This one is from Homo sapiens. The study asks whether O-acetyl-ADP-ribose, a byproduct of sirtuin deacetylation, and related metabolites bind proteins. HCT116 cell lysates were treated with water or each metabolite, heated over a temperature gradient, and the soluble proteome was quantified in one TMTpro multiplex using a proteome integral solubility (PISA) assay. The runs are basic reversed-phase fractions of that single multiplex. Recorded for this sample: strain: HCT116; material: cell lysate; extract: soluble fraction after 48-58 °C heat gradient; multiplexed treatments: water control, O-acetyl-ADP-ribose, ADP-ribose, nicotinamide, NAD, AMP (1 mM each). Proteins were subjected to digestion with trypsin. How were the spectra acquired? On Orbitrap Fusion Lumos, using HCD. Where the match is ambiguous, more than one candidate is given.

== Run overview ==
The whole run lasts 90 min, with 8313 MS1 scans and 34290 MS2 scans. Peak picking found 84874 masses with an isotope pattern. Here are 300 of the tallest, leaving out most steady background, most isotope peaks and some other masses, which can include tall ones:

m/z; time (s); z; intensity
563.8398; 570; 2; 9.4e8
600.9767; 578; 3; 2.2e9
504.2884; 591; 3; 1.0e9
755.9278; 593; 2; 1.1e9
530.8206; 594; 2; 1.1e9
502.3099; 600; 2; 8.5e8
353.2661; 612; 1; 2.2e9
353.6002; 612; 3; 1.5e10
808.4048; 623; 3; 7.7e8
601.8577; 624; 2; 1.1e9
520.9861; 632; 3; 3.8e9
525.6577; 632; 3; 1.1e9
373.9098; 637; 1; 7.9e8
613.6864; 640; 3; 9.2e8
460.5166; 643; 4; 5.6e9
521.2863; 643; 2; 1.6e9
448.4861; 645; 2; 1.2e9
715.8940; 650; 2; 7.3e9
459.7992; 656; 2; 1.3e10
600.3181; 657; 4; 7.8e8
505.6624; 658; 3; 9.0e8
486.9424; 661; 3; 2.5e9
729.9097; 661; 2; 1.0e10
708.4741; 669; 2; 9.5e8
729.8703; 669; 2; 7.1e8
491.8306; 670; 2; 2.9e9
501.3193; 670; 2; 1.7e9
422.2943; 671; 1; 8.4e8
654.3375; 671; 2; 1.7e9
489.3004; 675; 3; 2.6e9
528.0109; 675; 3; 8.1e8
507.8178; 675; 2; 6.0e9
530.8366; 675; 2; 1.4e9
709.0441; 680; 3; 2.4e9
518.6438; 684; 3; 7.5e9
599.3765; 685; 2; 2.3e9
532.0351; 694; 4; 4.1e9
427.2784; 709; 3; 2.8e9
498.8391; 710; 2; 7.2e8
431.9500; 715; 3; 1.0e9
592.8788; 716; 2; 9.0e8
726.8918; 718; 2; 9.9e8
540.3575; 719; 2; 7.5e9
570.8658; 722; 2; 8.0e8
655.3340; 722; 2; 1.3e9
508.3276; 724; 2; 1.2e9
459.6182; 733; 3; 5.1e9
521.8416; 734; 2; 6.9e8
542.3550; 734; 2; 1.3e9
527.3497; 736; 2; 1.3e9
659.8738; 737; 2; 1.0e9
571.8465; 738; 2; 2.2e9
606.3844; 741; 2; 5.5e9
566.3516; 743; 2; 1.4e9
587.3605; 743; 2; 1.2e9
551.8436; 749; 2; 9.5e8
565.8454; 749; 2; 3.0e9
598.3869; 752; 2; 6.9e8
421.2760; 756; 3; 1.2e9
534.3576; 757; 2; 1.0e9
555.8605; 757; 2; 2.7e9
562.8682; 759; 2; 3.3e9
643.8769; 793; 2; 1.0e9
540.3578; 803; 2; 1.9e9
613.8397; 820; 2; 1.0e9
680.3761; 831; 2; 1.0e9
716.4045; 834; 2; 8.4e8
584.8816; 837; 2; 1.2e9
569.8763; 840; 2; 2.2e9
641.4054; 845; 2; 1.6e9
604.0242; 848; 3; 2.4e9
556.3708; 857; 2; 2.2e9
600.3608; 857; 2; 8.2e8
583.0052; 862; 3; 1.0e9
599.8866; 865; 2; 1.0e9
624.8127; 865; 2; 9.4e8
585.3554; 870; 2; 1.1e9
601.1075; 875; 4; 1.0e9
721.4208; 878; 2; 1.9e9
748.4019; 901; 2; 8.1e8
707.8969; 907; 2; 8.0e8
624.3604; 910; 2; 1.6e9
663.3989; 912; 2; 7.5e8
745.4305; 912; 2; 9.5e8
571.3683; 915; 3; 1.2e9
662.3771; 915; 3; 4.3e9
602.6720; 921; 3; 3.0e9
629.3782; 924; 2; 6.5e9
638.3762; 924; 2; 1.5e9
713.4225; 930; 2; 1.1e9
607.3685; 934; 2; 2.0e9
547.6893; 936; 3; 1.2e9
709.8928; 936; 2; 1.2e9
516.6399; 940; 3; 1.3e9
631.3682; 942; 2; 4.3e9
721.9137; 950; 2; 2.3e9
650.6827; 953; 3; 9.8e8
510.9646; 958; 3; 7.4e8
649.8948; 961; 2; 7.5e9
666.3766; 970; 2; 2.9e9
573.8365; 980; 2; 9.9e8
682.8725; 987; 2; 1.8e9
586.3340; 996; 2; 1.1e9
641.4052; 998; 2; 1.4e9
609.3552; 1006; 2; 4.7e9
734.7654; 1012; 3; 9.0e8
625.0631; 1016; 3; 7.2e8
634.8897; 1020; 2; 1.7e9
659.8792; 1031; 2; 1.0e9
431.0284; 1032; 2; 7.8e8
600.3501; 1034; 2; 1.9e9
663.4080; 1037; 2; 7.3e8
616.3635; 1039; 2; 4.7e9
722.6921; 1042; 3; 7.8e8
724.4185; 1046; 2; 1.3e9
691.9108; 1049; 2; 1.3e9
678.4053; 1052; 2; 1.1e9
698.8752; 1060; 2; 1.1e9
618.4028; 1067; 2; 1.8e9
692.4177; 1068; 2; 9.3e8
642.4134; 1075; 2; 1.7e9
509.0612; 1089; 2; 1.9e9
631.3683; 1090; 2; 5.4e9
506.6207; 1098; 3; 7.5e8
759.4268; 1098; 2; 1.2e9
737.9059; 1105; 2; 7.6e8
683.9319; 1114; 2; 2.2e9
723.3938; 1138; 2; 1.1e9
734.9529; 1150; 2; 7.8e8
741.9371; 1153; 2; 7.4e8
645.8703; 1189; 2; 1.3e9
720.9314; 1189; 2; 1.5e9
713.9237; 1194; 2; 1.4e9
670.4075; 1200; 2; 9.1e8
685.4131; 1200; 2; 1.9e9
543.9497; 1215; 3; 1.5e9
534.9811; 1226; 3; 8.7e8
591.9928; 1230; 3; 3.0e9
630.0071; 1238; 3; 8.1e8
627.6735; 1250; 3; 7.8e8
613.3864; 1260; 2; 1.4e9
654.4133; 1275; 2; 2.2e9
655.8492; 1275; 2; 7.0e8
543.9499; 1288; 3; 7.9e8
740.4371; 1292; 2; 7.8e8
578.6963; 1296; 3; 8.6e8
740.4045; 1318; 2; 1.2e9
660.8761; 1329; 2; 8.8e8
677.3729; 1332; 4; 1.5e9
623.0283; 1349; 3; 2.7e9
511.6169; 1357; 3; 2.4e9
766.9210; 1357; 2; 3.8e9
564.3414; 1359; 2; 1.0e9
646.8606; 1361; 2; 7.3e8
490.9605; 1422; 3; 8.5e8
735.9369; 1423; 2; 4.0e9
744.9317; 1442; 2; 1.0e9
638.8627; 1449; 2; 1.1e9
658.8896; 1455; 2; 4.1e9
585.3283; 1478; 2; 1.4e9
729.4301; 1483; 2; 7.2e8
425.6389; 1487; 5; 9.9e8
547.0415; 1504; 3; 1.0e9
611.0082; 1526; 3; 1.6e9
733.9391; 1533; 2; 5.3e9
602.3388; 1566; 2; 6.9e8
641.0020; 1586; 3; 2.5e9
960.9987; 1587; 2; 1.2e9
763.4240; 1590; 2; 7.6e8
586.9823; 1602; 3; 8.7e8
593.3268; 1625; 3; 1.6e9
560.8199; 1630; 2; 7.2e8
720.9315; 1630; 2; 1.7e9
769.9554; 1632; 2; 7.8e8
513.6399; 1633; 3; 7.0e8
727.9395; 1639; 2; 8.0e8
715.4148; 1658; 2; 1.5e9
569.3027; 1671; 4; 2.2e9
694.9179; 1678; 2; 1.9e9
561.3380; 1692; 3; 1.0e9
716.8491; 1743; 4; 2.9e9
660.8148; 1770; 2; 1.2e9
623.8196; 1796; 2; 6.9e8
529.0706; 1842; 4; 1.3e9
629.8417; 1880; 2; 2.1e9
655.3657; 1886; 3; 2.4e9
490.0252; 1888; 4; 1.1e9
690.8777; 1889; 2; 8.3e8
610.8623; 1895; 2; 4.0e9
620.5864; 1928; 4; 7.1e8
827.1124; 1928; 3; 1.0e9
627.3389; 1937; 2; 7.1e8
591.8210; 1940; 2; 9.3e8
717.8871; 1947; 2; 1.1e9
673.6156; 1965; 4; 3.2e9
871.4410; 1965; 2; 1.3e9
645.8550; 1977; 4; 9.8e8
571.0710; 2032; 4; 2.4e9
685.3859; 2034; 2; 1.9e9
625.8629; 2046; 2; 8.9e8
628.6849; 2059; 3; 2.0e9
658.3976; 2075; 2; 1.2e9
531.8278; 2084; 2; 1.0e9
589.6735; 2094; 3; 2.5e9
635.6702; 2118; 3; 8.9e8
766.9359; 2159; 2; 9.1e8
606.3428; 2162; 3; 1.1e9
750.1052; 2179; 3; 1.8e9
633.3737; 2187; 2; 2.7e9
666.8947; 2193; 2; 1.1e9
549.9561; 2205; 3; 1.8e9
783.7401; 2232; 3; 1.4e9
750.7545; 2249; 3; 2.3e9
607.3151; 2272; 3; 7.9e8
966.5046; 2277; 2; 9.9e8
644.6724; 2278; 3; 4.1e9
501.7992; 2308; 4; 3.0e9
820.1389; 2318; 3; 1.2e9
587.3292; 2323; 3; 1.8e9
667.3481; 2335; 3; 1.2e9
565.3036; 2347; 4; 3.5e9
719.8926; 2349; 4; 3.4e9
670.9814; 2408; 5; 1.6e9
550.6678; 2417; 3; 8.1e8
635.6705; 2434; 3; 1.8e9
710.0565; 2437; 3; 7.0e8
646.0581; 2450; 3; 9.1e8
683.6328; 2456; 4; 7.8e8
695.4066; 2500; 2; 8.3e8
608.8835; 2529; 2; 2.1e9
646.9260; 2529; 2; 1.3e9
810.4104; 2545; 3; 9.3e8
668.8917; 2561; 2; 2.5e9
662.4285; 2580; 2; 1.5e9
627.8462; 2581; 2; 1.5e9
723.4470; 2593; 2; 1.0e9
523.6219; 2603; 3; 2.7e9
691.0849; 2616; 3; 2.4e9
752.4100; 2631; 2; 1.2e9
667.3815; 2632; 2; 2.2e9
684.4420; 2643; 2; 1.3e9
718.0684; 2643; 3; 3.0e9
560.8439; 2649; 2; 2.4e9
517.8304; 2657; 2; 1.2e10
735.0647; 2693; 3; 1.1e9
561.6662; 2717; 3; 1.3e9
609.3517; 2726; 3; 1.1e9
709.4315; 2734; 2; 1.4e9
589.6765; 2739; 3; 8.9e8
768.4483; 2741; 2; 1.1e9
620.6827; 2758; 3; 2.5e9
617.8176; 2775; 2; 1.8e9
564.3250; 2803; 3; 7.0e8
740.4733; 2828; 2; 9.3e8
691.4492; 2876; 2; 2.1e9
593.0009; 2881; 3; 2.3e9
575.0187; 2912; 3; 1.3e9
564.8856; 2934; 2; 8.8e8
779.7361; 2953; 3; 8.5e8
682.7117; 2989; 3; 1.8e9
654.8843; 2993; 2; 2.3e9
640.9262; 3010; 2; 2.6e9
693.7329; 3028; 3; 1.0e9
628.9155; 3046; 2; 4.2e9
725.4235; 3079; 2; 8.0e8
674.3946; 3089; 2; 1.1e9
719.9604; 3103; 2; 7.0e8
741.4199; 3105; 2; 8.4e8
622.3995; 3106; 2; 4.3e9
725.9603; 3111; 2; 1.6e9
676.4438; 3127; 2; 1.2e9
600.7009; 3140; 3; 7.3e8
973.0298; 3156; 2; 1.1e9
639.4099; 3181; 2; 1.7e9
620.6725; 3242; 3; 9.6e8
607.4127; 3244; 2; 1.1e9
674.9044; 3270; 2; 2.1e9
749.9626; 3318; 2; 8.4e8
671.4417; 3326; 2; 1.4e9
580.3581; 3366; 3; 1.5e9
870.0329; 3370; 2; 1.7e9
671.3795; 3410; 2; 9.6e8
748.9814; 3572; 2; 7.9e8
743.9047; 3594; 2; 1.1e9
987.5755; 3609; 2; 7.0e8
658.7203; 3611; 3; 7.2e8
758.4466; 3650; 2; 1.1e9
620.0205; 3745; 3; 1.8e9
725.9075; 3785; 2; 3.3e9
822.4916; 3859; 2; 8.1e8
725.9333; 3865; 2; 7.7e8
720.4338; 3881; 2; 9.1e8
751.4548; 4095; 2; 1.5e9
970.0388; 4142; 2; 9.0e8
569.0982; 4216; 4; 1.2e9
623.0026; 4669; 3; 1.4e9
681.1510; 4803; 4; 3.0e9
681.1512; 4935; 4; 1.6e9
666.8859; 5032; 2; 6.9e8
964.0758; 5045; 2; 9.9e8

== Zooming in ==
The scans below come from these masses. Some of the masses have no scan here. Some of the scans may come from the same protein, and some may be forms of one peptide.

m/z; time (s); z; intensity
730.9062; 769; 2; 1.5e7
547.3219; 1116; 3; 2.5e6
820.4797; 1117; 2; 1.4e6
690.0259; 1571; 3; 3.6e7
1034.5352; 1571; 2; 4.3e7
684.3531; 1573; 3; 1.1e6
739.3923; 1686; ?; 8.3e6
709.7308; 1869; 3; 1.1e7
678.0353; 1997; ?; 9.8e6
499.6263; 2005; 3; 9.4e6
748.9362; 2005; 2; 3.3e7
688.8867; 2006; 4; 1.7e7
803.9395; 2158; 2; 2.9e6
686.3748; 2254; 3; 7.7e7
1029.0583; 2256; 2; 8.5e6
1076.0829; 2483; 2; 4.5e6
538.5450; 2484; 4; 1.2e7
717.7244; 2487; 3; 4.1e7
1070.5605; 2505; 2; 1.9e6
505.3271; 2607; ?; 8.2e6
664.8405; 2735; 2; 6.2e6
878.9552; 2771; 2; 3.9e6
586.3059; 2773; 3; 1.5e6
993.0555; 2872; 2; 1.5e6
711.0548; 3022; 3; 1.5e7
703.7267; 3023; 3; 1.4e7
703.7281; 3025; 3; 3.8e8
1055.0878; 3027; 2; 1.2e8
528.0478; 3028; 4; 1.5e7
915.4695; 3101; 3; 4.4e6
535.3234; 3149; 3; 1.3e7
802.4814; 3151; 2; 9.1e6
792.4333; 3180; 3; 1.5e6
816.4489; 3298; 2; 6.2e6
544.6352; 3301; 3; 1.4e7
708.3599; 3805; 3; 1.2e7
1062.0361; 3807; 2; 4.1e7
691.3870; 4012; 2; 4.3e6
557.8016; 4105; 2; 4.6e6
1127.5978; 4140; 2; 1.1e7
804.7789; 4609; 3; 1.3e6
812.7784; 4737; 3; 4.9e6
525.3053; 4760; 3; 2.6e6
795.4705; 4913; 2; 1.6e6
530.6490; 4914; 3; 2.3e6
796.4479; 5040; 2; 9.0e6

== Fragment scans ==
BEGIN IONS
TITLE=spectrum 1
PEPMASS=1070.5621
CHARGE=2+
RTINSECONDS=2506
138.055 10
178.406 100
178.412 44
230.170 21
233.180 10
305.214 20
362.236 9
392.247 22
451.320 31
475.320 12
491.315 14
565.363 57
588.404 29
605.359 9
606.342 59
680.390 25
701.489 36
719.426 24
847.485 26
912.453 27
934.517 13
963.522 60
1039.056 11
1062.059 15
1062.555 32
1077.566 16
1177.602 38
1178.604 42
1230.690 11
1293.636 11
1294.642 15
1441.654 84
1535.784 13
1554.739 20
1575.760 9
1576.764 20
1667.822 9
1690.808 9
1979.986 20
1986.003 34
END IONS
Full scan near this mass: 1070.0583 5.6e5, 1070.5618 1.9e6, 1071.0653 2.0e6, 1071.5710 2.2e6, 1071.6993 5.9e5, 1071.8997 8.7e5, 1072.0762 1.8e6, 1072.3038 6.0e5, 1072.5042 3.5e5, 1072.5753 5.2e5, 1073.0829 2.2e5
Match: (+304.21)-SVDLQSENPWDNK(+304.21) [almost certain, 99%]
Protein: E3 ubiquitin-protein ligase synoviolin (SYVN1, Q86TM6)
Identified fragments: y1 = 451.320; y2 = 565.363; y3 = 680.390; y5 = 963.522; y6 = 1077.566; y8 = 1293.636; b1 = 392.247; b2 = 491.315; b3 = 606.342; b4 = 719.426; b5 = 847.485; b6 = 934.517; b8 = 1177.602; b11 = 1575.760; precursor-NH3²⁺ = 1062.059; intact tag = 305.214; precursor-NH3²⁺ M+1 = 1062.555; b8 M+1 = 1178.604; y8 M+1 = 1294.642

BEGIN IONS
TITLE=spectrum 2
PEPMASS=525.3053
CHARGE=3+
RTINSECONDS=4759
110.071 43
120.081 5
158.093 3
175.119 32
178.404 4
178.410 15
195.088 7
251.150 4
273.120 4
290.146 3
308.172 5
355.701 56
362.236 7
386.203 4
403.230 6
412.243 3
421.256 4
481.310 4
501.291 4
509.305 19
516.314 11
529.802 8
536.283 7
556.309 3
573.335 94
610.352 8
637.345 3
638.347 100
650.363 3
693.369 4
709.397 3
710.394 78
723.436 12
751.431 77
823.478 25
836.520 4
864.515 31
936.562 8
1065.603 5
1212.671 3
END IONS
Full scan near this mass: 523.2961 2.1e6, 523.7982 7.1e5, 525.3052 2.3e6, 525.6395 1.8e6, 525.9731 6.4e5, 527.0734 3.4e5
Match: (+304.21)-GFEIIHGLLDR [almost certain, 99%]
Protein: Phenylalanine--tRNA ligase beta subunit (FARSB, Q9NSD9)
Identified fragments: y1 = 175.119; y2 = 290.146; y3 = 403.230; y4 = 516.314; y5 = 573.335; y6 = 710.394; y6²⁺ = 355.701; y7 = 823.478; y7²⁺ = 412.243; y8 = 936.562; y9 = 1065.603; y10 = 1212.671; b1 = 362.236; b2 = 509.305; b3 = 638.347; b4 = 751.431; b5 = 864.515; b6²⁺ = 501.291; b7²⁺ = 529.802; y1-NH3 = 158.093; y2-NH3 = 273.120; y3-NH3 = 386.203; y5-NH3 = 556.309; y6-NH3 = 693.369; a2 = 481.310; a3 = 610.352; a4 = 723.436; a5 = 836.520; internal-HG = 195.088; internal-IH = 251.150; internal-IHG = 308.172; internal-IIHG = 421.256; immonium H = 110.071; immonium F = 120.081

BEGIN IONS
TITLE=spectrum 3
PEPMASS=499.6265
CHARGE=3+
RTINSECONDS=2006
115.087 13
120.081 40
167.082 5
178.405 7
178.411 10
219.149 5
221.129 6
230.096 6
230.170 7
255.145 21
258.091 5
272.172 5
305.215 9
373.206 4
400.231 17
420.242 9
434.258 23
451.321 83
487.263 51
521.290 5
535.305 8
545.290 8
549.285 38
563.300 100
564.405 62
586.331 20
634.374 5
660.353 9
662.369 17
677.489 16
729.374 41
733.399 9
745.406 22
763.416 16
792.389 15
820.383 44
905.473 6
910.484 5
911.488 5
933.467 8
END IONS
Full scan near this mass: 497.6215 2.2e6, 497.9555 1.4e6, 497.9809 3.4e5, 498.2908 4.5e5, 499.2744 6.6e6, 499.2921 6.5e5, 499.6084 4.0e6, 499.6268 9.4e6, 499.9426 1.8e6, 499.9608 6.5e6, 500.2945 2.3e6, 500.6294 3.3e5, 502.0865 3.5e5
Match: (+304.21)-EEPC(+57.02)LLK(+304.21) [almost certain, 99%]
Protein: Filamin-A (FLNA, P21333) (or a close relative)
Identified fragments: y1 = 451.321; y2 = 564.405; y3 = 677.489; b1 = 434.258; b2 = 563.300; b3 = 660.353; b4 = 820.383; b5 = 933.467; b2-H2O = 545.290; a2 = 535.305; a4 = 792.389; a5 = 905.473; internal-PC(+57.02)-CO = 230.096; internal-PC(+57.02) = 258.091; intact tag = 305.215

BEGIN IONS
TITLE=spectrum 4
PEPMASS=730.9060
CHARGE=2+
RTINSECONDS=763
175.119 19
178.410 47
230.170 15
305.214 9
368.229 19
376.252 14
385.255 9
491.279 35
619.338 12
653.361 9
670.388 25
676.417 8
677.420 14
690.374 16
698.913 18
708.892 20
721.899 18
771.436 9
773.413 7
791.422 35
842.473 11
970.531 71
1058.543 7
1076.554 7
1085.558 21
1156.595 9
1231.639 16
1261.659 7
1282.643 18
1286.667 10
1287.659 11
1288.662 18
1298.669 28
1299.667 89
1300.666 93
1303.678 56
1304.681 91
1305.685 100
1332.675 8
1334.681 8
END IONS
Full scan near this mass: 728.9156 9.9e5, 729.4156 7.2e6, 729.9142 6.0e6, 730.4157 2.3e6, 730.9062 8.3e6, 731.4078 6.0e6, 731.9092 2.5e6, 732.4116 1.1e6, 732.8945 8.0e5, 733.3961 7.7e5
Match: (+304.21)-ADQATPTSPIR [almost certain, 99%]
Protein: Filamin-A (FLNA, P21333)
Identified fragments: y1 = 175.119; y3 = 385.255; y6 = 670.388; y7 = 771.436; y8 = 842.473; y9 = 970.531; y10 = 1085.558; b1 = 376.252; b2 = 491.279; b3 = 619.338; b4 = 690.374; b5 = 791.422; b8 = 1076.554; y3-NH3 = 368.229; y6-NH3 = 653.361; b5-H2O = 773.413; b8-H2O = 1058.543; precursor-H2O²⁺ = 721.899; intact tag = 305.214

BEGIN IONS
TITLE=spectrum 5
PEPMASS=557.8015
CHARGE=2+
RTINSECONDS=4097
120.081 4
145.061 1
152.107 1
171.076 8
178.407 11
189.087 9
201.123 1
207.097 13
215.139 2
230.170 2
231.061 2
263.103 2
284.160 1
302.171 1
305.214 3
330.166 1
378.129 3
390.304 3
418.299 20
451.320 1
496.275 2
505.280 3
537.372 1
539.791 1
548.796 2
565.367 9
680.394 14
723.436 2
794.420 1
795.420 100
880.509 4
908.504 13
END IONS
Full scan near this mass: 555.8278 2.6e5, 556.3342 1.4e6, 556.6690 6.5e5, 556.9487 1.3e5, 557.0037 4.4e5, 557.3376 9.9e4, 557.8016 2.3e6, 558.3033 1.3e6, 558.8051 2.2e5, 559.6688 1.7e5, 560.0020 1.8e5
Match: (+304.21)-LFDDLTS [highly likely, 95%]
Protein: Serine/threonine-protein phosphatase 2A 56 kDa regulatory subunit alpha isoform (PPP2R5A, Q15172)
Identified fragments: y2 = 207.097; b1 = 418.299; b2 = 565.367; b3 = 680.394; b4 = 795.420; b5 = 908.504; y2-H2O = 189.087; y3-H2O = 302.171; a1 = 390.304; a2 = 537.372; a5 = 880.509; precursor-H2O²⁺ = 548.796; internal-LT = 215.139; internal-DD = 231.061; internal-FD = 263.103; internal-DLT = 330.166; internal-FDD = 378.129; immonium F = 120.081; intact tag = 305.214

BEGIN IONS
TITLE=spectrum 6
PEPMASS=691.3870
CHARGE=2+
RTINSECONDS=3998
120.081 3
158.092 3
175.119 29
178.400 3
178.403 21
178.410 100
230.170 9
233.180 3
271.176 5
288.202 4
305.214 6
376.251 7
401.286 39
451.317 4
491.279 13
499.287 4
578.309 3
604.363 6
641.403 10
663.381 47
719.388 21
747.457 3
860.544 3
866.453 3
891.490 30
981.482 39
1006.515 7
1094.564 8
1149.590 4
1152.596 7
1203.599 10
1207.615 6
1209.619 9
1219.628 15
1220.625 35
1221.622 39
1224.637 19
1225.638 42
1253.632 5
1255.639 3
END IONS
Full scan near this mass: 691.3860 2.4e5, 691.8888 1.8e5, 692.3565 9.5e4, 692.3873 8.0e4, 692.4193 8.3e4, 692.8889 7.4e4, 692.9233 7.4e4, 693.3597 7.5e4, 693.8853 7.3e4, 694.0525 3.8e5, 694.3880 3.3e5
Match: (+304.21)-ADIDFDIIR [almost certain, 99%]
Protein: Filamin-A (FLNA, P21333)
Identified fragments: y1 = 175.119; y2 = 288.202; y3 = 401.286; y5 = 663.381; y7 = 891.490; y8 = 1006.515; b1 = 376.251; b2 = 491.279; b3 = 604.363; b4 = 719.388; b5 = 866.453; b6 = 981.482; b7 = 1094.564; y1-NH3 = 158.092; y2-NH3 = 271.176; y4-NH3 = 499.287; immonium F = 120.081; intact tag = 305.214

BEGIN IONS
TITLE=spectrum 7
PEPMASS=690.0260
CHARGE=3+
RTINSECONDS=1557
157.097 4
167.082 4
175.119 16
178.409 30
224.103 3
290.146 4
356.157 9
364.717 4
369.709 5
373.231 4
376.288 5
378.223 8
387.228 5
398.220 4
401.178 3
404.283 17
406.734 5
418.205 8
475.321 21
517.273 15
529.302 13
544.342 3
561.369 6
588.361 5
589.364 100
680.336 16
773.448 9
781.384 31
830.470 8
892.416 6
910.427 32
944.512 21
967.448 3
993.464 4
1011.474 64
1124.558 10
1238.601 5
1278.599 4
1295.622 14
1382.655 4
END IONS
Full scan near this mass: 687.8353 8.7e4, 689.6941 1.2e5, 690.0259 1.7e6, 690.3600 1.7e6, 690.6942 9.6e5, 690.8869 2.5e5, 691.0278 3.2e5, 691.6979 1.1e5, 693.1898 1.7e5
Match: (+304.21)-VANPSGNLTETYVQDR [almost certain, 99%]
Protein: Filamin-A (FLNA, P21333)
Identified fragments: y1 = 175.119; y2 = 290.146; y3 = 418.205; y4 = 517.273; y5 = 680.336; y6 = 781.384; y7 = 910.427; y8 = 1011.474; y9 = 1124.558; y10 = 1238.601; y11 = 1295.622; y12 = 1382.655; b1 = 404.283; b2 = 475.321; b3 = 589.364; b5 = 773.448; b6 = 830.470; b7 = 944.512; y3-NH3 = 401.178; y7-H2O = 892.416; y8-H2O = 993.464; y11-NH3 = 1278.599; a1 = 376.288; a3 = 561.369; internal-NPSG = 356.157

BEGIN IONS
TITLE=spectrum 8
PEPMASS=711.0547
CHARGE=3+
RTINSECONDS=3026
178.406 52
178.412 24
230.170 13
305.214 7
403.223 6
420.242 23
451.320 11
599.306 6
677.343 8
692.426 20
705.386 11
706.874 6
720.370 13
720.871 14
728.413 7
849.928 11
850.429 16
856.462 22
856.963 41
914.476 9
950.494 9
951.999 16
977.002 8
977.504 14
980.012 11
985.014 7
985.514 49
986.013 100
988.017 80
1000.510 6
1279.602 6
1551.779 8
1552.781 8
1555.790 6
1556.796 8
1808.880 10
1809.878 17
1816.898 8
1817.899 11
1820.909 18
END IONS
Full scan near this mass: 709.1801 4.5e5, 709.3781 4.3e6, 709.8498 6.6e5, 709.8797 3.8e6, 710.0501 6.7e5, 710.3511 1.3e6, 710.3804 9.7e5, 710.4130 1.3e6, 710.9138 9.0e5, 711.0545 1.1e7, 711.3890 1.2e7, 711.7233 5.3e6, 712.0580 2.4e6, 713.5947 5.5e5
Match: (+304.21)-DAGEGGLSLAIEGPSK(+304.21), carrying a sodium ion in place of a proton (+21.982 Da) at an undetermined site [about even, 40%] / another sequence or form [about even, 60%]
Protein: Filamin-A (FLNA, P21333), if the peptide is right
Identified fragments: y1 = 451.320; y4 = 692.426; y15²⁺ = 856.462; b1 = 420.242; b4 = 677.343; precursor-NH3³⁺ = 705.386; intact tag = 305.214; y15²⁺ M+1 = 856.963

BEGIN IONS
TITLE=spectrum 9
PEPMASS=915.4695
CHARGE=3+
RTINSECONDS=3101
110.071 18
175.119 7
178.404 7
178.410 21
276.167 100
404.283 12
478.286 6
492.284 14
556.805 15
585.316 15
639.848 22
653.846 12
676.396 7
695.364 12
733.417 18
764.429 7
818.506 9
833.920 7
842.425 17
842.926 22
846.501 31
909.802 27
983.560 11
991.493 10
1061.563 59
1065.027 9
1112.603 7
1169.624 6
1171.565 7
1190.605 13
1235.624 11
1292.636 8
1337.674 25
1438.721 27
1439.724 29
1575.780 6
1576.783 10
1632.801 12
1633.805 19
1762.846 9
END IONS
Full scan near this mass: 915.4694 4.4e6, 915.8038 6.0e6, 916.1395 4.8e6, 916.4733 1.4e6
Match: (+304.21)-VSGQGLHEGHTFEPAEFIIDTR [almost certain, 99%]
Protein: Filamin-A (FLNA, P21333)
Identified fragments: y1 = 175.119; y2 = 276.167; y6 = 764.429; y9 = 1061.563; y10 = 1190.605; y11 = 1337.674; y12 = 1438.721; y13 = 1575.780; y14 = 1632.801; b1 = 404.283; b4 = 676.396; b5 = 733.417; b6 = 846.501; b7 = 983.560; b7²⁺ = 492.284; b8 = 1112.603; b8²⁺ = 556.805; b9 = 1169.624; b9²⁺ = 585.316; b10²⁺ = 653.846; b13²⁺ = 842.425; b11-H2O²⁺ = 695.364; a6 = 818.506; precursor-NH3³⁺ = 909.802; immonium H = 110.071; b13²⁺ M+1 = 842.926; y12 M+1 = 1439.724; y13 M+1 = 1576.783; y14 M+1 = 1633.805

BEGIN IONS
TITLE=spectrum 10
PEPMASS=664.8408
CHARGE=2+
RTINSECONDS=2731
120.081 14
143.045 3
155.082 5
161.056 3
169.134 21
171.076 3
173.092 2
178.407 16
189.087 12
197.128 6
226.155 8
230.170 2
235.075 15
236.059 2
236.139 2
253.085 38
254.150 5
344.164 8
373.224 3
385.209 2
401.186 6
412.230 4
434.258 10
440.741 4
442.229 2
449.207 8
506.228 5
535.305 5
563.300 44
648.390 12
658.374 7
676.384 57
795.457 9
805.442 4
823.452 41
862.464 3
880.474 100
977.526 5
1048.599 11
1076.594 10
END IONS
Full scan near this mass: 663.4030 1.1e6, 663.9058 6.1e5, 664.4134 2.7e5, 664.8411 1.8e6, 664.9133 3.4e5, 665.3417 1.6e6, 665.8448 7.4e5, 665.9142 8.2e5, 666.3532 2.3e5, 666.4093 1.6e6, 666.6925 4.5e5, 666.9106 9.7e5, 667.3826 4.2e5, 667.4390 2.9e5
Match: (+304.21)-EEIFGPVM(+15.99)S [almost certain, 99%]
Protein: 4-trimethylaminobutyraldehyde dehydrogenase (ALDH9A1, P49189)
Identified fragments: y2 = 253.085; y4 = 449.207; y5 = 506.228; b1 = 434.258; b2 = 563.300; b3 = 676.384; b4 = 823.452; b5 = 880.474; b6 = 977.526; b7 = 1076.594; y2-CH4SO = 189.087; y2-H2O = 235.075; y4-CH4SO = 385.209; y5-CH4SO = 442.229; b3-H2O = 658.374; b4-H2O = 805.442; b5-H2O = 862.464; a2 = 535.305; a3 = 648.390; a4 = 795.457; a7 = 1048.599; internal-GP = 155.082; internal-PV-CO = 169.134; internal-PV = 197.128; internal-GPV = 254.150; internal-PVM(+15.99) = 344.164; internal-GPVM(+15.99) = 401.186; immonium F = 120.081

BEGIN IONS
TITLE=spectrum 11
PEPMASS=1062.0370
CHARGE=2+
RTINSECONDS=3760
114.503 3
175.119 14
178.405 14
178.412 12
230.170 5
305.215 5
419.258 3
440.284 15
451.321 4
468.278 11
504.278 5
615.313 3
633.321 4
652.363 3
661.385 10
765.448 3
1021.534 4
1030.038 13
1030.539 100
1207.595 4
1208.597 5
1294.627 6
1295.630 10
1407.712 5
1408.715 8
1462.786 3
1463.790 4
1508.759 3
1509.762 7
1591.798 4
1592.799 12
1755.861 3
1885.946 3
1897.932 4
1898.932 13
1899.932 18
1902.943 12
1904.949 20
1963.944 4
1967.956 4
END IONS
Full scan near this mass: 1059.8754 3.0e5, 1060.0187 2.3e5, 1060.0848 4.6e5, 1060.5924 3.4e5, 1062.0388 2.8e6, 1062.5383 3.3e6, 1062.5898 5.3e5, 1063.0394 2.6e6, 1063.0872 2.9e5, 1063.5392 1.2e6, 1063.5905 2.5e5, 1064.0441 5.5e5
Match: (+304.21)-YM(+15.99)TISGFQIEETIDR [almost certain, 99%]
Protein: Annexin A5 (ANXA5, P08758)
Identified fragments: y1 = 175.119; y4 = 504.278; y5 = 633.321; y10 = 1207.595; y11 = 1294.627; y12 = 1407.712; y13 = 1508.759; b1 = 468.278; b2 = 615.313; y14-CH4SO = 1591.798; b3-CH4SO = 652.363; b4-CH4SO = 765.448; a1 = 440.284; precursor-CH4SO²⁺ = 1030.038; intact tag = 305.215; y10 M+1 = 1208.597; y12 M+1 = 1408.715

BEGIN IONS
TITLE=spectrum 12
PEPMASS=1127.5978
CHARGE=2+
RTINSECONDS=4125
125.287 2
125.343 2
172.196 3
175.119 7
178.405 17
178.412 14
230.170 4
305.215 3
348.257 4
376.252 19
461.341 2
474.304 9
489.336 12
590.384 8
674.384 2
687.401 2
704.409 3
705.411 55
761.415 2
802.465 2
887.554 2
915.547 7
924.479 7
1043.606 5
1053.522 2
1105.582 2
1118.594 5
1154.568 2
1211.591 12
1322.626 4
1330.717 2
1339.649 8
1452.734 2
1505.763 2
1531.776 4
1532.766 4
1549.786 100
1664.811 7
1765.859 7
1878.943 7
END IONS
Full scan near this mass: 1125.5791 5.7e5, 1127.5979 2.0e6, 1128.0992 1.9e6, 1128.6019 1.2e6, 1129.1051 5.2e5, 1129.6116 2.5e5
Match: (+304.21)-ALTDPIQGTEYSAESLVR [almost certain, 99%]
Protein: Mucosa-associated lymphoid tissue lymphoma translocation protein 1 (MALT1, Q9UDY8)
Identified fragments: y1 = 175.119; y4 = 474.304; y6 = 674.384; y7 = 761.415; y8 = 924.479; y9 = 1053.522; y10 = 1154.568; y11 = 1211.591; y12 = 1339.649; y13 = 1452.734; y14 = 1549.786; y15 = 1664.811; y16 = 1765.859; y17 = 1878.943; b1 = 376.252; b2 = 489.336; b3 = 590.384; b4 = 705.411; b5 = 802.465; b6 = 915.547; b7 = 1043.606; b10 = 1330.717; y12-NH3 = 1322.626; y14-H2O = 1531.776; y14-NH3 = 1532.766; b4-H2O = 687.401; a1 = 348.257; a2 = 461.341; a6 = 887.554; precursor-H2O²⁺ = 1118.594; intact tag = 305.215

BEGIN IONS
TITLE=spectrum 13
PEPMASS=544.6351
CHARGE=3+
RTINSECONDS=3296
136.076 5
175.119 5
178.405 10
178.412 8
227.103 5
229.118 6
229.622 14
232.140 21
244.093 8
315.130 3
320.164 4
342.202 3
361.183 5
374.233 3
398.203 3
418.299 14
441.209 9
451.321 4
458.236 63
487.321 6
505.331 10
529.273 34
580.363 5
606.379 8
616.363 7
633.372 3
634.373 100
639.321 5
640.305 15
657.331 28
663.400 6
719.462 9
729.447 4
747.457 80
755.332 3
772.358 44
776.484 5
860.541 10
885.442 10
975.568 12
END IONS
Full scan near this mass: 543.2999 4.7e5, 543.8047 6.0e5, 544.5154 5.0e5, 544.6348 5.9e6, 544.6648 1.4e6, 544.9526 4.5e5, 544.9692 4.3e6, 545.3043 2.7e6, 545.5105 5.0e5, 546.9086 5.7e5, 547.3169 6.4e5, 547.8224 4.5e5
Match: (+304.21)-LSELLDQAPEGR [almost certain, 99%]
Protein: Mucosa-associated lymphoid tissue lymphoma translocation protein 1 (MALT1, Q9UDY8)
Identified fragments: y1 = 175.119; y2 = 232.140; y3 = 361.183; y4 = 458.236; y4²⁺ = 229.622; y5 = 529.273; y6 = 657.331; y7 = 772.358; y8 = 885.442; b1 = 418.299; b2 = 505.331; b3 = 634.373; b4 = 747.457; b5 = 860.541; b6 = 975.568; y4-NH3 = 441.209; y6-H2O = 639.321; y6-NH3 = 640.305; y6-H2O²⁺ = 320.164; y7-NH3 = 755.332; b2-H2O = 487.321; b3-H2O = 616.363; b4-H2O = 729.447; a3 = 606.379; a4 = 719.462; internal-PE = 227.103; internal-LD = 229.118; internal-DQ = 244.093; internal-DQA = 315.130; internal-LLD = 342.202

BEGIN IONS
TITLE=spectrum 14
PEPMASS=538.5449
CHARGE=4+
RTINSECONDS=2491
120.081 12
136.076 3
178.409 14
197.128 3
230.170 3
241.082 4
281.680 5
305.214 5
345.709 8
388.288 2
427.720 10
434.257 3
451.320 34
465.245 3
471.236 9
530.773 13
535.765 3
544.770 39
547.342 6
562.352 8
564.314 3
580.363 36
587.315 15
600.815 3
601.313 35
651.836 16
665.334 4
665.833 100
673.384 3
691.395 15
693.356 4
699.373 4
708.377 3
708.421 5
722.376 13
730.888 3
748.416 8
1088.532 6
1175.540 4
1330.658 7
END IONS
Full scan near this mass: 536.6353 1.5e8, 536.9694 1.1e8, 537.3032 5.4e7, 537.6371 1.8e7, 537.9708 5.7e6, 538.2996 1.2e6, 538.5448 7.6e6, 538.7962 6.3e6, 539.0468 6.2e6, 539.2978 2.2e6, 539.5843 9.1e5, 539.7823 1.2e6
Match: (+304.21)-DRYDSFIELQEK(+304.21) [almost certain, 99%]
Protein: Phenylalanine--tRNA ligase beta subunit (FARSB, Q9NSD9)
Identified fragments: y1 = 451.320; y2 = 580.363; y3 = 708.421; b4²⁺ = 427.720; b5²⁺ = 471.236; b6 = 1088.532; b6²⁺ = 544.770; b7²⁺ = 601.313; b8 = 1330.658; b8²⁺ = 665.833; b9²⁺ = 722.376; y2-H2O = 562.352; y2-H2O²⁺ = 281.680; y3-NH3 = 691.395; y3-H2O²⁺ = 345.709; b6-H2O²⁺ = 535.765; immonium F = 120.081; immonium Y = 136.076; intact tag = 305.214

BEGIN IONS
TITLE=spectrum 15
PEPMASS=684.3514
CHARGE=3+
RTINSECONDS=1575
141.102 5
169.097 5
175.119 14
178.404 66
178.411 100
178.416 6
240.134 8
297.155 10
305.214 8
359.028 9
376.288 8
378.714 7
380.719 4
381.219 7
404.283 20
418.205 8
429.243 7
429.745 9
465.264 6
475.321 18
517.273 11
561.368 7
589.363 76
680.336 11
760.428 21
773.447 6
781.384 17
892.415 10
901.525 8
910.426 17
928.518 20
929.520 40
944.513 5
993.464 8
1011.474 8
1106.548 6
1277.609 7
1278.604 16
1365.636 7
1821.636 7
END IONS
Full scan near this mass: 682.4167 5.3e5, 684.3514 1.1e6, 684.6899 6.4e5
Against scan 7, the neutral mass is about 17.02 Da lighter. The peaks in common include scan 7's b5, y1, y3, y4, y5, y6, y7 and y8. Moved by the same mass: scan 7's y11 to 1278.604, y12 to 1365.636.
Match: (+304.21)-VANPSGN(-17.03)LTETYVQDR [about even, 55%] / another sequence or form [about even, 45%]
Protein: Filamin-A (FLNA, P21333), if the peptide is right
Identified fragments: y1 = 175.119; y3 = 418.205; y4 = 517.273; y5 = 680.336; y6 = 781.384; y7 = 910.426; y8 = 1011.474; y11 = 1278.604; y12 = 1365.636; b1 = 404.283; b2 = 475.321; b3 = 589.363; b5 = 773.447; y7-H2O = 892.415; y8-H2O = 993.464; y9-H2O = 1106.548; a1 = 376.288; a3 = 561.368; intact tag = 305.214

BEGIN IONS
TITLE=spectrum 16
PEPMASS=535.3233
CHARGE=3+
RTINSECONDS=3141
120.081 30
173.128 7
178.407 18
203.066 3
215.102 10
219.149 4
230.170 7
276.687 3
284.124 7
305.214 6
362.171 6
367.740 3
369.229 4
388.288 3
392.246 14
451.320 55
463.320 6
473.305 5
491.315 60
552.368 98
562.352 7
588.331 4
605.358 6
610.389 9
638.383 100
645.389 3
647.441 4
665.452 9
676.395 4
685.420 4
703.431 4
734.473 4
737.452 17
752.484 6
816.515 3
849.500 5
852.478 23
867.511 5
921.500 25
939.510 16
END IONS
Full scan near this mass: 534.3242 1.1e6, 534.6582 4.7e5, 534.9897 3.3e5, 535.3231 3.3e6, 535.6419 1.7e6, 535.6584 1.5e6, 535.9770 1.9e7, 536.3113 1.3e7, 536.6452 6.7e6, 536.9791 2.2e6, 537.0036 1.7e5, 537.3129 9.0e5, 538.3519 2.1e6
Match: (+304.21)-SVFVDSLTK(+304.21) [almost certain, 99%]
Protein: Filamin-A (FLNA, P21333)
Identified fragments: y1 = 451.320; y2 = 552.368; y2²⁺ = 276.687; y3 = 665.452; y4 = 752.484; y5 = 867.511; b1 = 392.246; b2 = 491.315; b3 = 638.383; b4 = 737.452; b5 = 852.478; b6 = 939.510; y3-H2O = 647.441; y4-H2O = 734.473; y4-H2O²⁺ = 367.740; y5-H2O = 849.500; b2-H2O = 473.305; b6-H2O = 921.500; a2 = 463.320; a3 = 610.389; internal-DS = 203.066; internal-VD = 215.102; internal-FVD = 362.171; immonium F = 120.081; intact tag = 305.214

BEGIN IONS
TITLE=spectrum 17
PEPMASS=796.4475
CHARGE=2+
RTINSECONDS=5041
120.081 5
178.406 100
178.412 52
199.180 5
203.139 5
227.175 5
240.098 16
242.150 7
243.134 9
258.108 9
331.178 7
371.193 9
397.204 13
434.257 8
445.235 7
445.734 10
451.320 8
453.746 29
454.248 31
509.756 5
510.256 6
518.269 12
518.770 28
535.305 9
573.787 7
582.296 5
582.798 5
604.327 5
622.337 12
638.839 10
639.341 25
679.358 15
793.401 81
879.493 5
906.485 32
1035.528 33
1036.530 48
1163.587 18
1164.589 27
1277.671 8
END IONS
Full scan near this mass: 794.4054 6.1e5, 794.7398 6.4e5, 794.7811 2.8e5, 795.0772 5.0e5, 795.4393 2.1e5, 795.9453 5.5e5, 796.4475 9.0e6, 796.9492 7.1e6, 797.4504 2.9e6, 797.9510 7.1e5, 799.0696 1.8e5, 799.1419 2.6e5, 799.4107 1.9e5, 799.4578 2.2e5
Match: (+304.21)-ETSGNLEQLLLA [almost certain, 99%]
Protein: Annexin A5 (ANXA5, P08758)
Identified fragments: y2 = 203.139; b1 = 434.257; b2 = 535.305; b3 = 622.337; b4 = 679.358; b5 = 793.401; b6 = 906.485; b7 = 1035.528; b8 = 1163.587; b3-H2O = 604.327; internal-LEQ = 371.193

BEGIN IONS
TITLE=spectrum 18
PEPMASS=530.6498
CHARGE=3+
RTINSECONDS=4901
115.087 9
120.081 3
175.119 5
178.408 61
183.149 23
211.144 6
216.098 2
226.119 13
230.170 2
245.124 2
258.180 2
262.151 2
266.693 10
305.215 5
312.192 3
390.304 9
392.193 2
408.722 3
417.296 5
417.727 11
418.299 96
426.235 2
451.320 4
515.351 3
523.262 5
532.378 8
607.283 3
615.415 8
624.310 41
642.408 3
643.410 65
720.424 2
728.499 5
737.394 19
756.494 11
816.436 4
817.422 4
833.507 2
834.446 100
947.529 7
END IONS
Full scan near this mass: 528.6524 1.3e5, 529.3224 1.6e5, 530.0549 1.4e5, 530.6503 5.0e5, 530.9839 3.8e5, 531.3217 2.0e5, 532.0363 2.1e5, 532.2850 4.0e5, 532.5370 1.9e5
Match: (+304.21)-LPQLPITNFSR [almost certain, 99%]
Protein: Filamin-A (FLNA, P21333)
Identified fragments: y1 = 175.119; y2 = 262.151; y4 = 523.262; y5 = 624.310; y6 = 737.394; y7 = 834.446; y7²⁺ = 417.727; y8 = 947.529; b1 = 418.299; b2 = 515.351; b3 = 643.410; b4 = 756.494; y2-NH3 = 245.124; y3-NH3 = 392.193; y5-NH3 = 607.283; y7-H2O = 816.436; y7-NH3 = 817.422; y7-H2O²⁺ = 408.722; a1 = 390.304; a3 = 615.415; a4 = 728.499; internal-LP-CO = 183.149; internal-LP = 211.144; internal-TN = 216.098; internal-PQ = 226.119; internal-PIT = 312.192; internal-PITN = 426.235; immonium F = 120.081; intact tag = 305.215

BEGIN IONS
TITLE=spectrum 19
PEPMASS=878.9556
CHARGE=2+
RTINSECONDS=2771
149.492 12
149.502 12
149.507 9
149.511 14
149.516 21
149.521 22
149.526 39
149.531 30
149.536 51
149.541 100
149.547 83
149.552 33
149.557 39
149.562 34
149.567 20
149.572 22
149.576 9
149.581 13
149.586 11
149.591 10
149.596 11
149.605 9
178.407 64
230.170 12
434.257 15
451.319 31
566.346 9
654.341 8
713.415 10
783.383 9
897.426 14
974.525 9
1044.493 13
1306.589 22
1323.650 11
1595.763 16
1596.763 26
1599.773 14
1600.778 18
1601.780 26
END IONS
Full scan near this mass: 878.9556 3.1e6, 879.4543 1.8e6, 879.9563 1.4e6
Match: (+304.21)-EGYENFFDK(+304.21) [almost certain, 99%]
Protein: Cytosolic 5'-nucleotidase 3A (NT5C3A, Q9H0P0)
Identified fragments: y1 = 451.319; y2 = 566.346; y3 = 713.415; y5 = 974.525; y8 = 1323.650; b1 = 434.257; b3 = 654.341; b4 = 783.383; b5 = 897.426; b6 = 1044.493; b8 = 1306.589

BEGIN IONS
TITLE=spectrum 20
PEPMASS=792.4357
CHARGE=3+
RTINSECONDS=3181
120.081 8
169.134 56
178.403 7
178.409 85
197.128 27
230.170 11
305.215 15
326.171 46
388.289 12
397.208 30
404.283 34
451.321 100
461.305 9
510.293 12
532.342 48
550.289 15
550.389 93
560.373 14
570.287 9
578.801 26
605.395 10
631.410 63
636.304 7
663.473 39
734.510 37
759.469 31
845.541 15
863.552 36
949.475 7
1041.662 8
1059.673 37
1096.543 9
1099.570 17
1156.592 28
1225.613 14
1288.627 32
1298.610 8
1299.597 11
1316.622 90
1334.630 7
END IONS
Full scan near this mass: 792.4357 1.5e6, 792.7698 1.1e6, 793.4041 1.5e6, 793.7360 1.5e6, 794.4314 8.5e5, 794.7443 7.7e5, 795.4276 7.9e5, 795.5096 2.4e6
Match: (+304.21)-VQVQD(-18.01)NEGC(+57.02)PVEALVK(+304.21) [about even, 55%] / (+304.21)-VQVQDNE(-18.01)GC(+57.02)PVEALVK(+304.21) [less likely, 35%]
Same sequence; the site is what is uncertain.
Protein: Filamin-A (FLNA, P21333)
Identified fragments for the leading candidate: y1 = 451.321; y2 = 550.389; y3 = 663.473; y4 = 734.510; y5 = 863.552; y7 = 1059.673; b1 = 404.283; b2 = 532.342; b3 = 631.410; b4 = 759.469; b7 = 1099.570; b8 = 1156.592; b9 = 1316.622; y5-H2O = 845.541; y7-H2O = 1041.662; b9-H2O = 1298.610; b9-NH3 = 1299.597; a9 = 1288.627; internal-PV-CO = 169.134; internal-PV = 197.128; internal-PVE = 326.171; internal-PVEA = 397.208; internal-PVEAL = 510.293; intact tag = 305.215

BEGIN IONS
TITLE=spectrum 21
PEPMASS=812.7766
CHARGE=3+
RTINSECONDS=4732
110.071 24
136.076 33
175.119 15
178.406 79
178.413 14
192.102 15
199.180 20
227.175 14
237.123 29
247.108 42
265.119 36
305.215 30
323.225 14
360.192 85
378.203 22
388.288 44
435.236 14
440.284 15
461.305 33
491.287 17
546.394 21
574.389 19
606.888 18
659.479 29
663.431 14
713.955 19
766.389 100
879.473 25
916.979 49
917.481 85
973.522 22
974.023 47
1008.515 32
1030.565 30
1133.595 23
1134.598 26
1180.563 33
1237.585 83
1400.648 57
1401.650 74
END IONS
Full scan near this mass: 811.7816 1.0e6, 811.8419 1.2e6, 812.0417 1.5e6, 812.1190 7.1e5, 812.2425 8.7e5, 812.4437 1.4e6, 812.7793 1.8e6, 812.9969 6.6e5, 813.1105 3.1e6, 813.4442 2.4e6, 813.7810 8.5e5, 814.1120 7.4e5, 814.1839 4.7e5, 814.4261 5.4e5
Match: YTILIK(+304.21)YGGDEIPFSPYR [almost certain, 99%]
Protein: Filamin-A (FLNA, P21333)
Identified fragments: y1 = 175.119; y3 = 435.236; y6 = 766.389; y7 = 879.473; y8 = 1008.515; y10 = 1180.563; y11 = 1237.585; y12 = 1400.648; y13²⁺ = 916.979; y14²⁺ = 973.522; b2 = 265.119; b3 = 378.203; b4 = 491.287; b2-H2O = 247.108; b3-H2O = 360.192; a2 = 237.123; internal-IL-CO = 199.180; internal-IL = 227.175; internal-IK(+304.21) = 546.394; internal-LIK(+304.21) = 659.479; immonium Y = 136.076; intact tag = 305.215; y13²⁺ M+1 = 917.481; y14²⁺ M+1 = 974.023; y12 M+1 = 1401.650

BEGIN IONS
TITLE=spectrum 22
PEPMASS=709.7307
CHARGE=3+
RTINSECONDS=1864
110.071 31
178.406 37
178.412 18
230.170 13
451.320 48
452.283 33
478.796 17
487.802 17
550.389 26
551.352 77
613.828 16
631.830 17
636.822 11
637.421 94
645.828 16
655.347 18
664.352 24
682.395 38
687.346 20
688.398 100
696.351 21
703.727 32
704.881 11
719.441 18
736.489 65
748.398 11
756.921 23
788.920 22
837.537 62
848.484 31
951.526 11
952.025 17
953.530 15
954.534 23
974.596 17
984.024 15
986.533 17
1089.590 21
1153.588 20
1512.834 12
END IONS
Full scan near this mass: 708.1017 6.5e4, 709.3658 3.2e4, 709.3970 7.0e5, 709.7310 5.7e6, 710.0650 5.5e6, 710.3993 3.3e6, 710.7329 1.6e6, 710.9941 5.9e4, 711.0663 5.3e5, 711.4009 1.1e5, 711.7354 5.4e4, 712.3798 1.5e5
Match: (+304.21)-FVPAEM(+15.99)GTHTVSVK(+304.21) [almost certain, 99%]
Protein: Filamin-A (FLNA, P21333)
Identified fragments: y1 = 451.320; y2 = 550.389; y3 = 637.421; y4 = 736.489; y5 = 837.537; y6 = 974.596; y6²⁺ = 487.802; y10²⁺ = 704.881; y12²⁺ = 788.920; b1 = 452.283; b2 = 551.352; b4 = 719.441; b5 = 848.484; b8 = 1153.588; b9²⁺ = 645.828; b10²⁺ = 696.351; y6-H2O²⁺ = 478.796; y12-CH4SO = 1512.834; y12-CH4SO²⁺ = 756.921; b8-CH4SO = 1089.590; b9-H2O²⁺ = 636.822; b10-H2O²⁺ = 687.346; precursor-CH4SO³⁺ = 688.398; precursor-H2O³⁺ = 703.727; immonium H = 110.071

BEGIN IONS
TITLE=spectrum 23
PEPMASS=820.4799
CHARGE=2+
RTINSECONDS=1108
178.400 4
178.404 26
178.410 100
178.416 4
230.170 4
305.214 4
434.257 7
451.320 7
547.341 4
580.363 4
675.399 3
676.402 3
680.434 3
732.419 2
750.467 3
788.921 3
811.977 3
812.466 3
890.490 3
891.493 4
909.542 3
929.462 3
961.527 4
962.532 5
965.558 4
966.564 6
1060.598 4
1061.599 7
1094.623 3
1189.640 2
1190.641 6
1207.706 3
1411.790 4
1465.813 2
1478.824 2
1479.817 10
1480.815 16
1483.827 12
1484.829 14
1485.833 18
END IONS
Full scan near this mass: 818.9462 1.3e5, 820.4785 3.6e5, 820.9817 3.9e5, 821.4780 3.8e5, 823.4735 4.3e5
Match: (+304.21)-ELQGSAAVEK(+304.21) [almost certain, 99%]
Protein: Monoacylglycerol lipase ABHD6 (ABHD6, Q9BV23)
Identified fragments: y1 = 451.320; y2 = 580.363; y4 = 750.467; y7 = 965.558; b1 = 434.257; b2 = 547.341; b3 = 675.399; b4 = 732.419; b6 = 890.490; b7 = 961.527; b8 = 1060.598; b9 = 1189.640; intact tag = 305.214; b6 M+1 = 891.493

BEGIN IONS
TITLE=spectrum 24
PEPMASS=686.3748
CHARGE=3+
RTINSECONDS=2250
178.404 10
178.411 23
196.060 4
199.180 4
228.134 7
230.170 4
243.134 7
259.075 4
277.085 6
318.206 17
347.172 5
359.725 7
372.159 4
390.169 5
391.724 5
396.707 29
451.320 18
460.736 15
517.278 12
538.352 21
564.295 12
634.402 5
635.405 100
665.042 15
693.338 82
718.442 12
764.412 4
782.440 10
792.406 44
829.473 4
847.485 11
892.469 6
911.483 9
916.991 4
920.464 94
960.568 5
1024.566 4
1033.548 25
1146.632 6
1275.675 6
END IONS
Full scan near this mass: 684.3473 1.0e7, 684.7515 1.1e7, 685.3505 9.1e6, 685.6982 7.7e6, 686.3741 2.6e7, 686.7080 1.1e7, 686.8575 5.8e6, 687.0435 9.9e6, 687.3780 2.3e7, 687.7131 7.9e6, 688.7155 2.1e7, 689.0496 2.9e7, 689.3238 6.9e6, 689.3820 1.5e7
Match: (+304.21)-GSDEVQILEM(+15.99)PSK(+304.21) [almost certain, 99%]
Protein: Guanine nucleotide-binding protein subunit beta-like protein 1 (GNB1L, Q9BYB4)
Identified fragments: y1 = 451.320; y2 = 538.352; y3 = 635.405; y3²⁺ = 318.206; y4 = 782.440; y4²⁺ = 391.724; y5 = 911.483; y6 = 1024.566; b3 = 564.295; b4 = 693.338; b5 = 792.406; b6 = 920.464; b7 = 1033.548; b8 = 1146.632; b9 = 1275.675; y4-CH4SO = 718.442; y4-CH4SO²⁺ = 359.725; y5-CH4SO = 847.485; y6-CH4SO = 960.568; a5 = 764.412; a6 = 892.469; precursor-CH4SO³⁺ = 665.042; internal-VQ = 228.134; internal-LE = 243.134; internal-EM(+15.99)-H2O = 259.075; internal-EM(+15.99) = 277.085; internal-LEM(+15.99)-H2O = 372.159; internal-LEM(+15.99) = 390.169

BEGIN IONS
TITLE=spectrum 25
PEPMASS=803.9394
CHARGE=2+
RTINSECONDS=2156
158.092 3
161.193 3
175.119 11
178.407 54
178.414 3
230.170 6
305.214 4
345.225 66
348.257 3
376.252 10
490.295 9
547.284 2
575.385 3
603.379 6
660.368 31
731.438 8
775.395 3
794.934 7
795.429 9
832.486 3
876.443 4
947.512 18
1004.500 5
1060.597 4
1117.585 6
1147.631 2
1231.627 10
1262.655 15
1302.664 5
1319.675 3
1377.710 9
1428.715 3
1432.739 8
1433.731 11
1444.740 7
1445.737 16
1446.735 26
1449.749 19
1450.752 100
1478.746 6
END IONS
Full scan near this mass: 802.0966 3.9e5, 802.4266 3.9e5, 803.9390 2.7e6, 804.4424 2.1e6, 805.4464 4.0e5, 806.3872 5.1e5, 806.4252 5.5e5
Match: (+304.21)-ANLQTDLSDGLR [almost certain, 99%]
Protein: Filamin-A (FLNA, P21333)
Identified fragments: y1 = 175.119; y3 = 345.225; y5 = 547.284; y6 = 660.368; y7 = 775.395; y8 = 876.443; y9 = 1004.500; y10 = 1117.585; y11 = 1231.627; b1 = 376.252; b2 = 490.295; b3 = 603.379; b4 = 731.438; b5 = 832.486; b6 = 947.512; b7 = 1060.597; b8 = 1147.631; b9 = 1262.655; b10 = 1319.675; y1-NH3 = 158.092; a1 = 348.257; a3 = 575.385; precursor-H2O²⁺ = 794.934; precursor-NH3²⁺ = 795.429; intact tag = 305.214

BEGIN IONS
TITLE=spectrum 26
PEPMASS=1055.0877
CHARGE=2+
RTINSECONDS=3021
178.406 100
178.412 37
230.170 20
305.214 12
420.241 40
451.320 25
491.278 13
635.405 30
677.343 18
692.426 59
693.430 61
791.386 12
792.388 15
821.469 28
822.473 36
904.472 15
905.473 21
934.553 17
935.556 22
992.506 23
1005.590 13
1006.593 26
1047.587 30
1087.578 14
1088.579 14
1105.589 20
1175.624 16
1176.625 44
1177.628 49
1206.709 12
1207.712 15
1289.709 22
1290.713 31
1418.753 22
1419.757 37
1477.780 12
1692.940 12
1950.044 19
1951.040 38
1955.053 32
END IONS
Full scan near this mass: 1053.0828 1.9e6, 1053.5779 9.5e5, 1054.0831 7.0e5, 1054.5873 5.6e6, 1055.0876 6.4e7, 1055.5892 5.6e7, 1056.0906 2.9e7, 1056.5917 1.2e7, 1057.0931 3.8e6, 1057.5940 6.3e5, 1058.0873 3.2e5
Match: (+304.21)-DAGEGGLSLAIEGPSK(+304.21) [almost certain, 99%]
Protein: Filamin-A (FLNA, P21333)
Identified fragments: y1 = 451.320; y3 = 635.405; y4 = 692.426; y5 = 821.469; y6 = 934.553; y7 = 1005.590; b1 = 420.241; b2 = 491.278; b4 = 677.343; b6 = 791.386; b7 = 904.472; b10 = 1175.624; intact tag = 305.214

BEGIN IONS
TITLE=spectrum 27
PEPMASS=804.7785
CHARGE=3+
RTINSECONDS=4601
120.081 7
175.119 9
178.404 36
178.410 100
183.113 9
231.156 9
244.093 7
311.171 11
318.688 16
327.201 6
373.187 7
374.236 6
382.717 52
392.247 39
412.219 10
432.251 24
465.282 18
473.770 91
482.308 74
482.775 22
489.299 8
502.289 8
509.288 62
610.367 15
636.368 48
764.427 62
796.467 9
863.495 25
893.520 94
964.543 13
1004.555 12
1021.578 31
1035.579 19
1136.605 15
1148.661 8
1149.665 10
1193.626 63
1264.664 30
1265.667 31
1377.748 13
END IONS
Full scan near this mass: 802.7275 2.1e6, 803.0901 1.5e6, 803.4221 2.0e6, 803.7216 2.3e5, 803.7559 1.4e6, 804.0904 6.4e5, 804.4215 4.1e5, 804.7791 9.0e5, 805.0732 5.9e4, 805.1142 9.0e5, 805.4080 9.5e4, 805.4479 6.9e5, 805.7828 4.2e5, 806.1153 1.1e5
Match: (+304.21)-SPFQVTALAGDQPSVQPPLR [almost certain, 99%]
Protein: Filamin-A (FLNA, P21333)
Identified fragments: y1 = 175.119; y4 = 482.308; y5 = 610.367; y7 = 796.467; y8 = 893.520; y9 = 1021.578; y10 = 1136.605; y11 = 1193.626; y12 = 1264.664; y13 = 1377.748; b1 = 392.247; b2 = 489.299; b3 = 636.368; b4 = 764.427; b5 = 863.495; b6 = 964.543; b7 = 1035.579; b8 = 1148.661; y4-NH3 = 465.282; y9-NH3 = 1004.555; y9-H2O²⁺ = 502.289; internal-DQ = 244.093; internal-PFQ = 373.187; internal-QPSV = 412.219; immonium F = 120.081; b8 M+1 = 1149.665; y12 M+1 = 1265.667

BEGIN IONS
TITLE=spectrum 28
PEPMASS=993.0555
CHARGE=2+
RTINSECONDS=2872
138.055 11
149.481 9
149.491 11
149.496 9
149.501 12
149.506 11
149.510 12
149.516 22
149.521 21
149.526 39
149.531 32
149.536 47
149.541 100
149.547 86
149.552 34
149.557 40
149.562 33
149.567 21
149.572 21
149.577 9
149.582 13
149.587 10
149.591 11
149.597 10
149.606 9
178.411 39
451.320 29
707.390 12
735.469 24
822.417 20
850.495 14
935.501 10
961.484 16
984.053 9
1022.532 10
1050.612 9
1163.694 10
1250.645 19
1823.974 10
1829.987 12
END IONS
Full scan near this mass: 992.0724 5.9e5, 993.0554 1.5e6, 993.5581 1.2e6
Match: (+304.21)-SSLDDLSIDGQVK(+304.21) [almost certain, 99%]
Protein: Monoacylglycerol lipase ABHD6 (ABHD6, Q9BV23)
Identified fragments: y1 = 451.320; y4 = 735.469; y5 = 850.495; y7 = 1050.612; y8 = 1163.694; b4 = 707.390; b5 = 822.417; b6 = 935.501; b7 = 1022.532; b9 = 1250.645; precursor-H2O²⁺ = 984.053

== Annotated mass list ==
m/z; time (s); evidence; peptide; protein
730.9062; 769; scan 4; (+304.21)-ADQATPTSPIR; FLNA
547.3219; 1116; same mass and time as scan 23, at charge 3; (+304.21)-ELQGSAAVEK(+304.21); ABHD6
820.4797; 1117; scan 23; (+304.21)-ELQGSAAVEK(+304.21); ABHD6
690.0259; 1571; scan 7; (+304.21)-VANPSGNLTETYVQDR; FLNA
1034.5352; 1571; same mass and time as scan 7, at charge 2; (+304.21)-VANPSGNLTETYVQDR; FLNA
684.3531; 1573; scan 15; (+304.21)-VANPSGN(-17.03)LTETYVQDR (uncertain); FLNA, if the peptide is right
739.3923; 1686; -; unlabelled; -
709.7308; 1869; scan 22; (+304.21)-FVPAEM(+15.99)GTHTVSVK(+304.21); FLNA
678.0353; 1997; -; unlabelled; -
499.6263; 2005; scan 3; (+304.21)-EEPC(+57.02)LLK(+304.21); FLNA (or a close relative)
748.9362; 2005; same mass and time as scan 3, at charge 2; (+304.21)-EEPC(+57.02)LLK(+304.21); FLNA (or a close relative)
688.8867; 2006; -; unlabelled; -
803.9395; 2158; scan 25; (+304.21)-ANLQTDLSDGLR; FLNA
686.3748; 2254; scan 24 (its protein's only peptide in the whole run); (+304.21)-GSDEVQILEM(+15.99)PSK(+304.21); GNB1L (rests on one peptide)
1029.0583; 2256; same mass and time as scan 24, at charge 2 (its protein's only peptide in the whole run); (+304.21)-GSDEVQILEM(+15.99)PSK(+304.21); GNB1L (rests on one peptide)
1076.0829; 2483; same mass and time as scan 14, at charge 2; (+304.21)-DRYDSFIELQEK(+304.21); FARSB
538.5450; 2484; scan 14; (+304.21)-DRYDSFIELQEK(+304.21); FARSB
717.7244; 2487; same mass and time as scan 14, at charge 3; (+304.21)-DRYDSFIELQEK(+304.21); FARSB
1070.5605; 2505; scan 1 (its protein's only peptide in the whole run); (+304.21)-SVDLQSENPWDNK(+304.21); SYVN1 (rests on one peptide)
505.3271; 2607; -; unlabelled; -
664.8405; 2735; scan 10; (+304.21)-EEIFGPVM(+15.99)S; ALDH9A1
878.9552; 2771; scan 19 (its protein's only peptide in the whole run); (+304.21)-EGYENFFDK(+304.21); NT5C3A (rests on one peptide)
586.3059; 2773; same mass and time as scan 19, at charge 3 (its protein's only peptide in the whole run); (+304.21)-EGYENFFDK(+304.21); NT5C3A (rests on one peptide)
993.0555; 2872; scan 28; (+304.21)-SSLDDLSIDGQVK(+304.21); ABHD6
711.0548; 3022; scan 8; (+304.21)-DAGEGGLSLAIEGPSK(+304.21) with a sodium ion in place of a proton (+21.982 Da); the site is not settled (only a guess); FLNA, if the peptide is right
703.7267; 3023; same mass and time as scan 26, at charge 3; (+304.21)-DAGEGGLSLAIEGPSK(+304.21); FLNA
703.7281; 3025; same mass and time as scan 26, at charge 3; (+304.21)-DAGEGGLSLAIEGPSK(+304.21); FLNA
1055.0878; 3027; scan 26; (+304.21)-DAGEGGLSLAIEGPSK(+304.21); FLNA
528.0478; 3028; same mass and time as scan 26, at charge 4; (+304.21)-DAGEGGLSLAIEGPSK(+304.21); FLNA
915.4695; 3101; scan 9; (+304.21)-VSGQGLHEGHTFEPAEFIIDTR; FLNA
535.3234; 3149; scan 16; (+304.21)-SVFVDSLTK(+304.21); FLNA
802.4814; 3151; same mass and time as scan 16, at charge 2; (+304.21)-SVFVDSLTK(+304.21); FLNA
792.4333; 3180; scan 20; (+304.21)-VQVQD(-18.01)NEGC(+57.02)PVEALVK(+304.21) (site uncertain); FLNA
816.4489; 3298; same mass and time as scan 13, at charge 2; (+304.21)-LSELLDQAPEGR; MALT1
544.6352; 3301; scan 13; (+304.21)-LSELLDQAPEGR; MALT1
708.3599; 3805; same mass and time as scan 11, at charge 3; (+304.21)-YM(+15.99)TISGFQIEETIDR; ANXA5
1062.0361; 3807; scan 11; (+304.21)-YM(+15.99)TISGFQIEETIDR; ANXA5
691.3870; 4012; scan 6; (+304.21)-ADIDFDIIR; FLNA
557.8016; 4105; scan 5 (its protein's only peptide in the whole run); (+304.21)-LFDDLTS; PPP2R5A (rests on one peptide)
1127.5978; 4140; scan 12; (+304.21)-ALTDPIQGTEYSAESLVR; MALT1
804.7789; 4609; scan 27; (+304.21)-SPFQVTALAGDQPSVQPPLR; FLNA
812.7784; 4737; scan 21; YTILIK(+304.21)YGGDEIPFSPYR; FLNA
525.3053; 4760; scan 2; (+304.21)-GFEIIHGLLDR; FARSB
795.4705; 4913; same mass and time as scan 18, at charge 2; (+304.21)-LPQLPITNFSR; FLNA
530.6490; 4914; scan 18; (+304.21)-LPQLPITNFSR; FLNA
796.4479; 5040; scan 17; (+304.21)-ETSGNLEQLLLA; ANXA5

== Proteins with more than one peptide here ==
- Scans 2 and 14: 2 peptides of Phenylalanine--tRNA ligase beta subunit (FARSB, Q9NSD9). These scans cover residues 134-145 and 507-517 of its 589 residues.
- Scans 3, 4, 6, 7, 9, 16, 18, 20, 21, 22, 25, 26 and 27: 13 peptides of Filamin-A (FLNA, P21333). These scans cover residues 65-76, 180-190, 709-724, 820-828, 853-863, 1297-1312, 1616-1633, 1734-1753, 1892-1907, 1994-2000, 2052-2073, 2202-2215 and 2532-2540 of its 2647 residues. 1 of the peptides could also come from a close relative. Scans 8 and 15 may belong here too.
- Scans 11 and 17: 2 peptides of Annexin A5 (ANXA5, P08758). These scans cover residues 213-239 of its 320 residues.
- Scans 12 and 13: 2 peptides of Mucosa-associated lymphoid tissue lymphoma translocation protein 1 (MALT1, Q9UDY8). These scans cover residues 41-52 and 559-576 of its 824 residues.
- Scans 23 and 28: 2 peptides of Monoacylglycerol lipase ABHD6 (ABHD6, Q9BV23). These scans cover residues 114-126 and 190-199 of its 337 residues.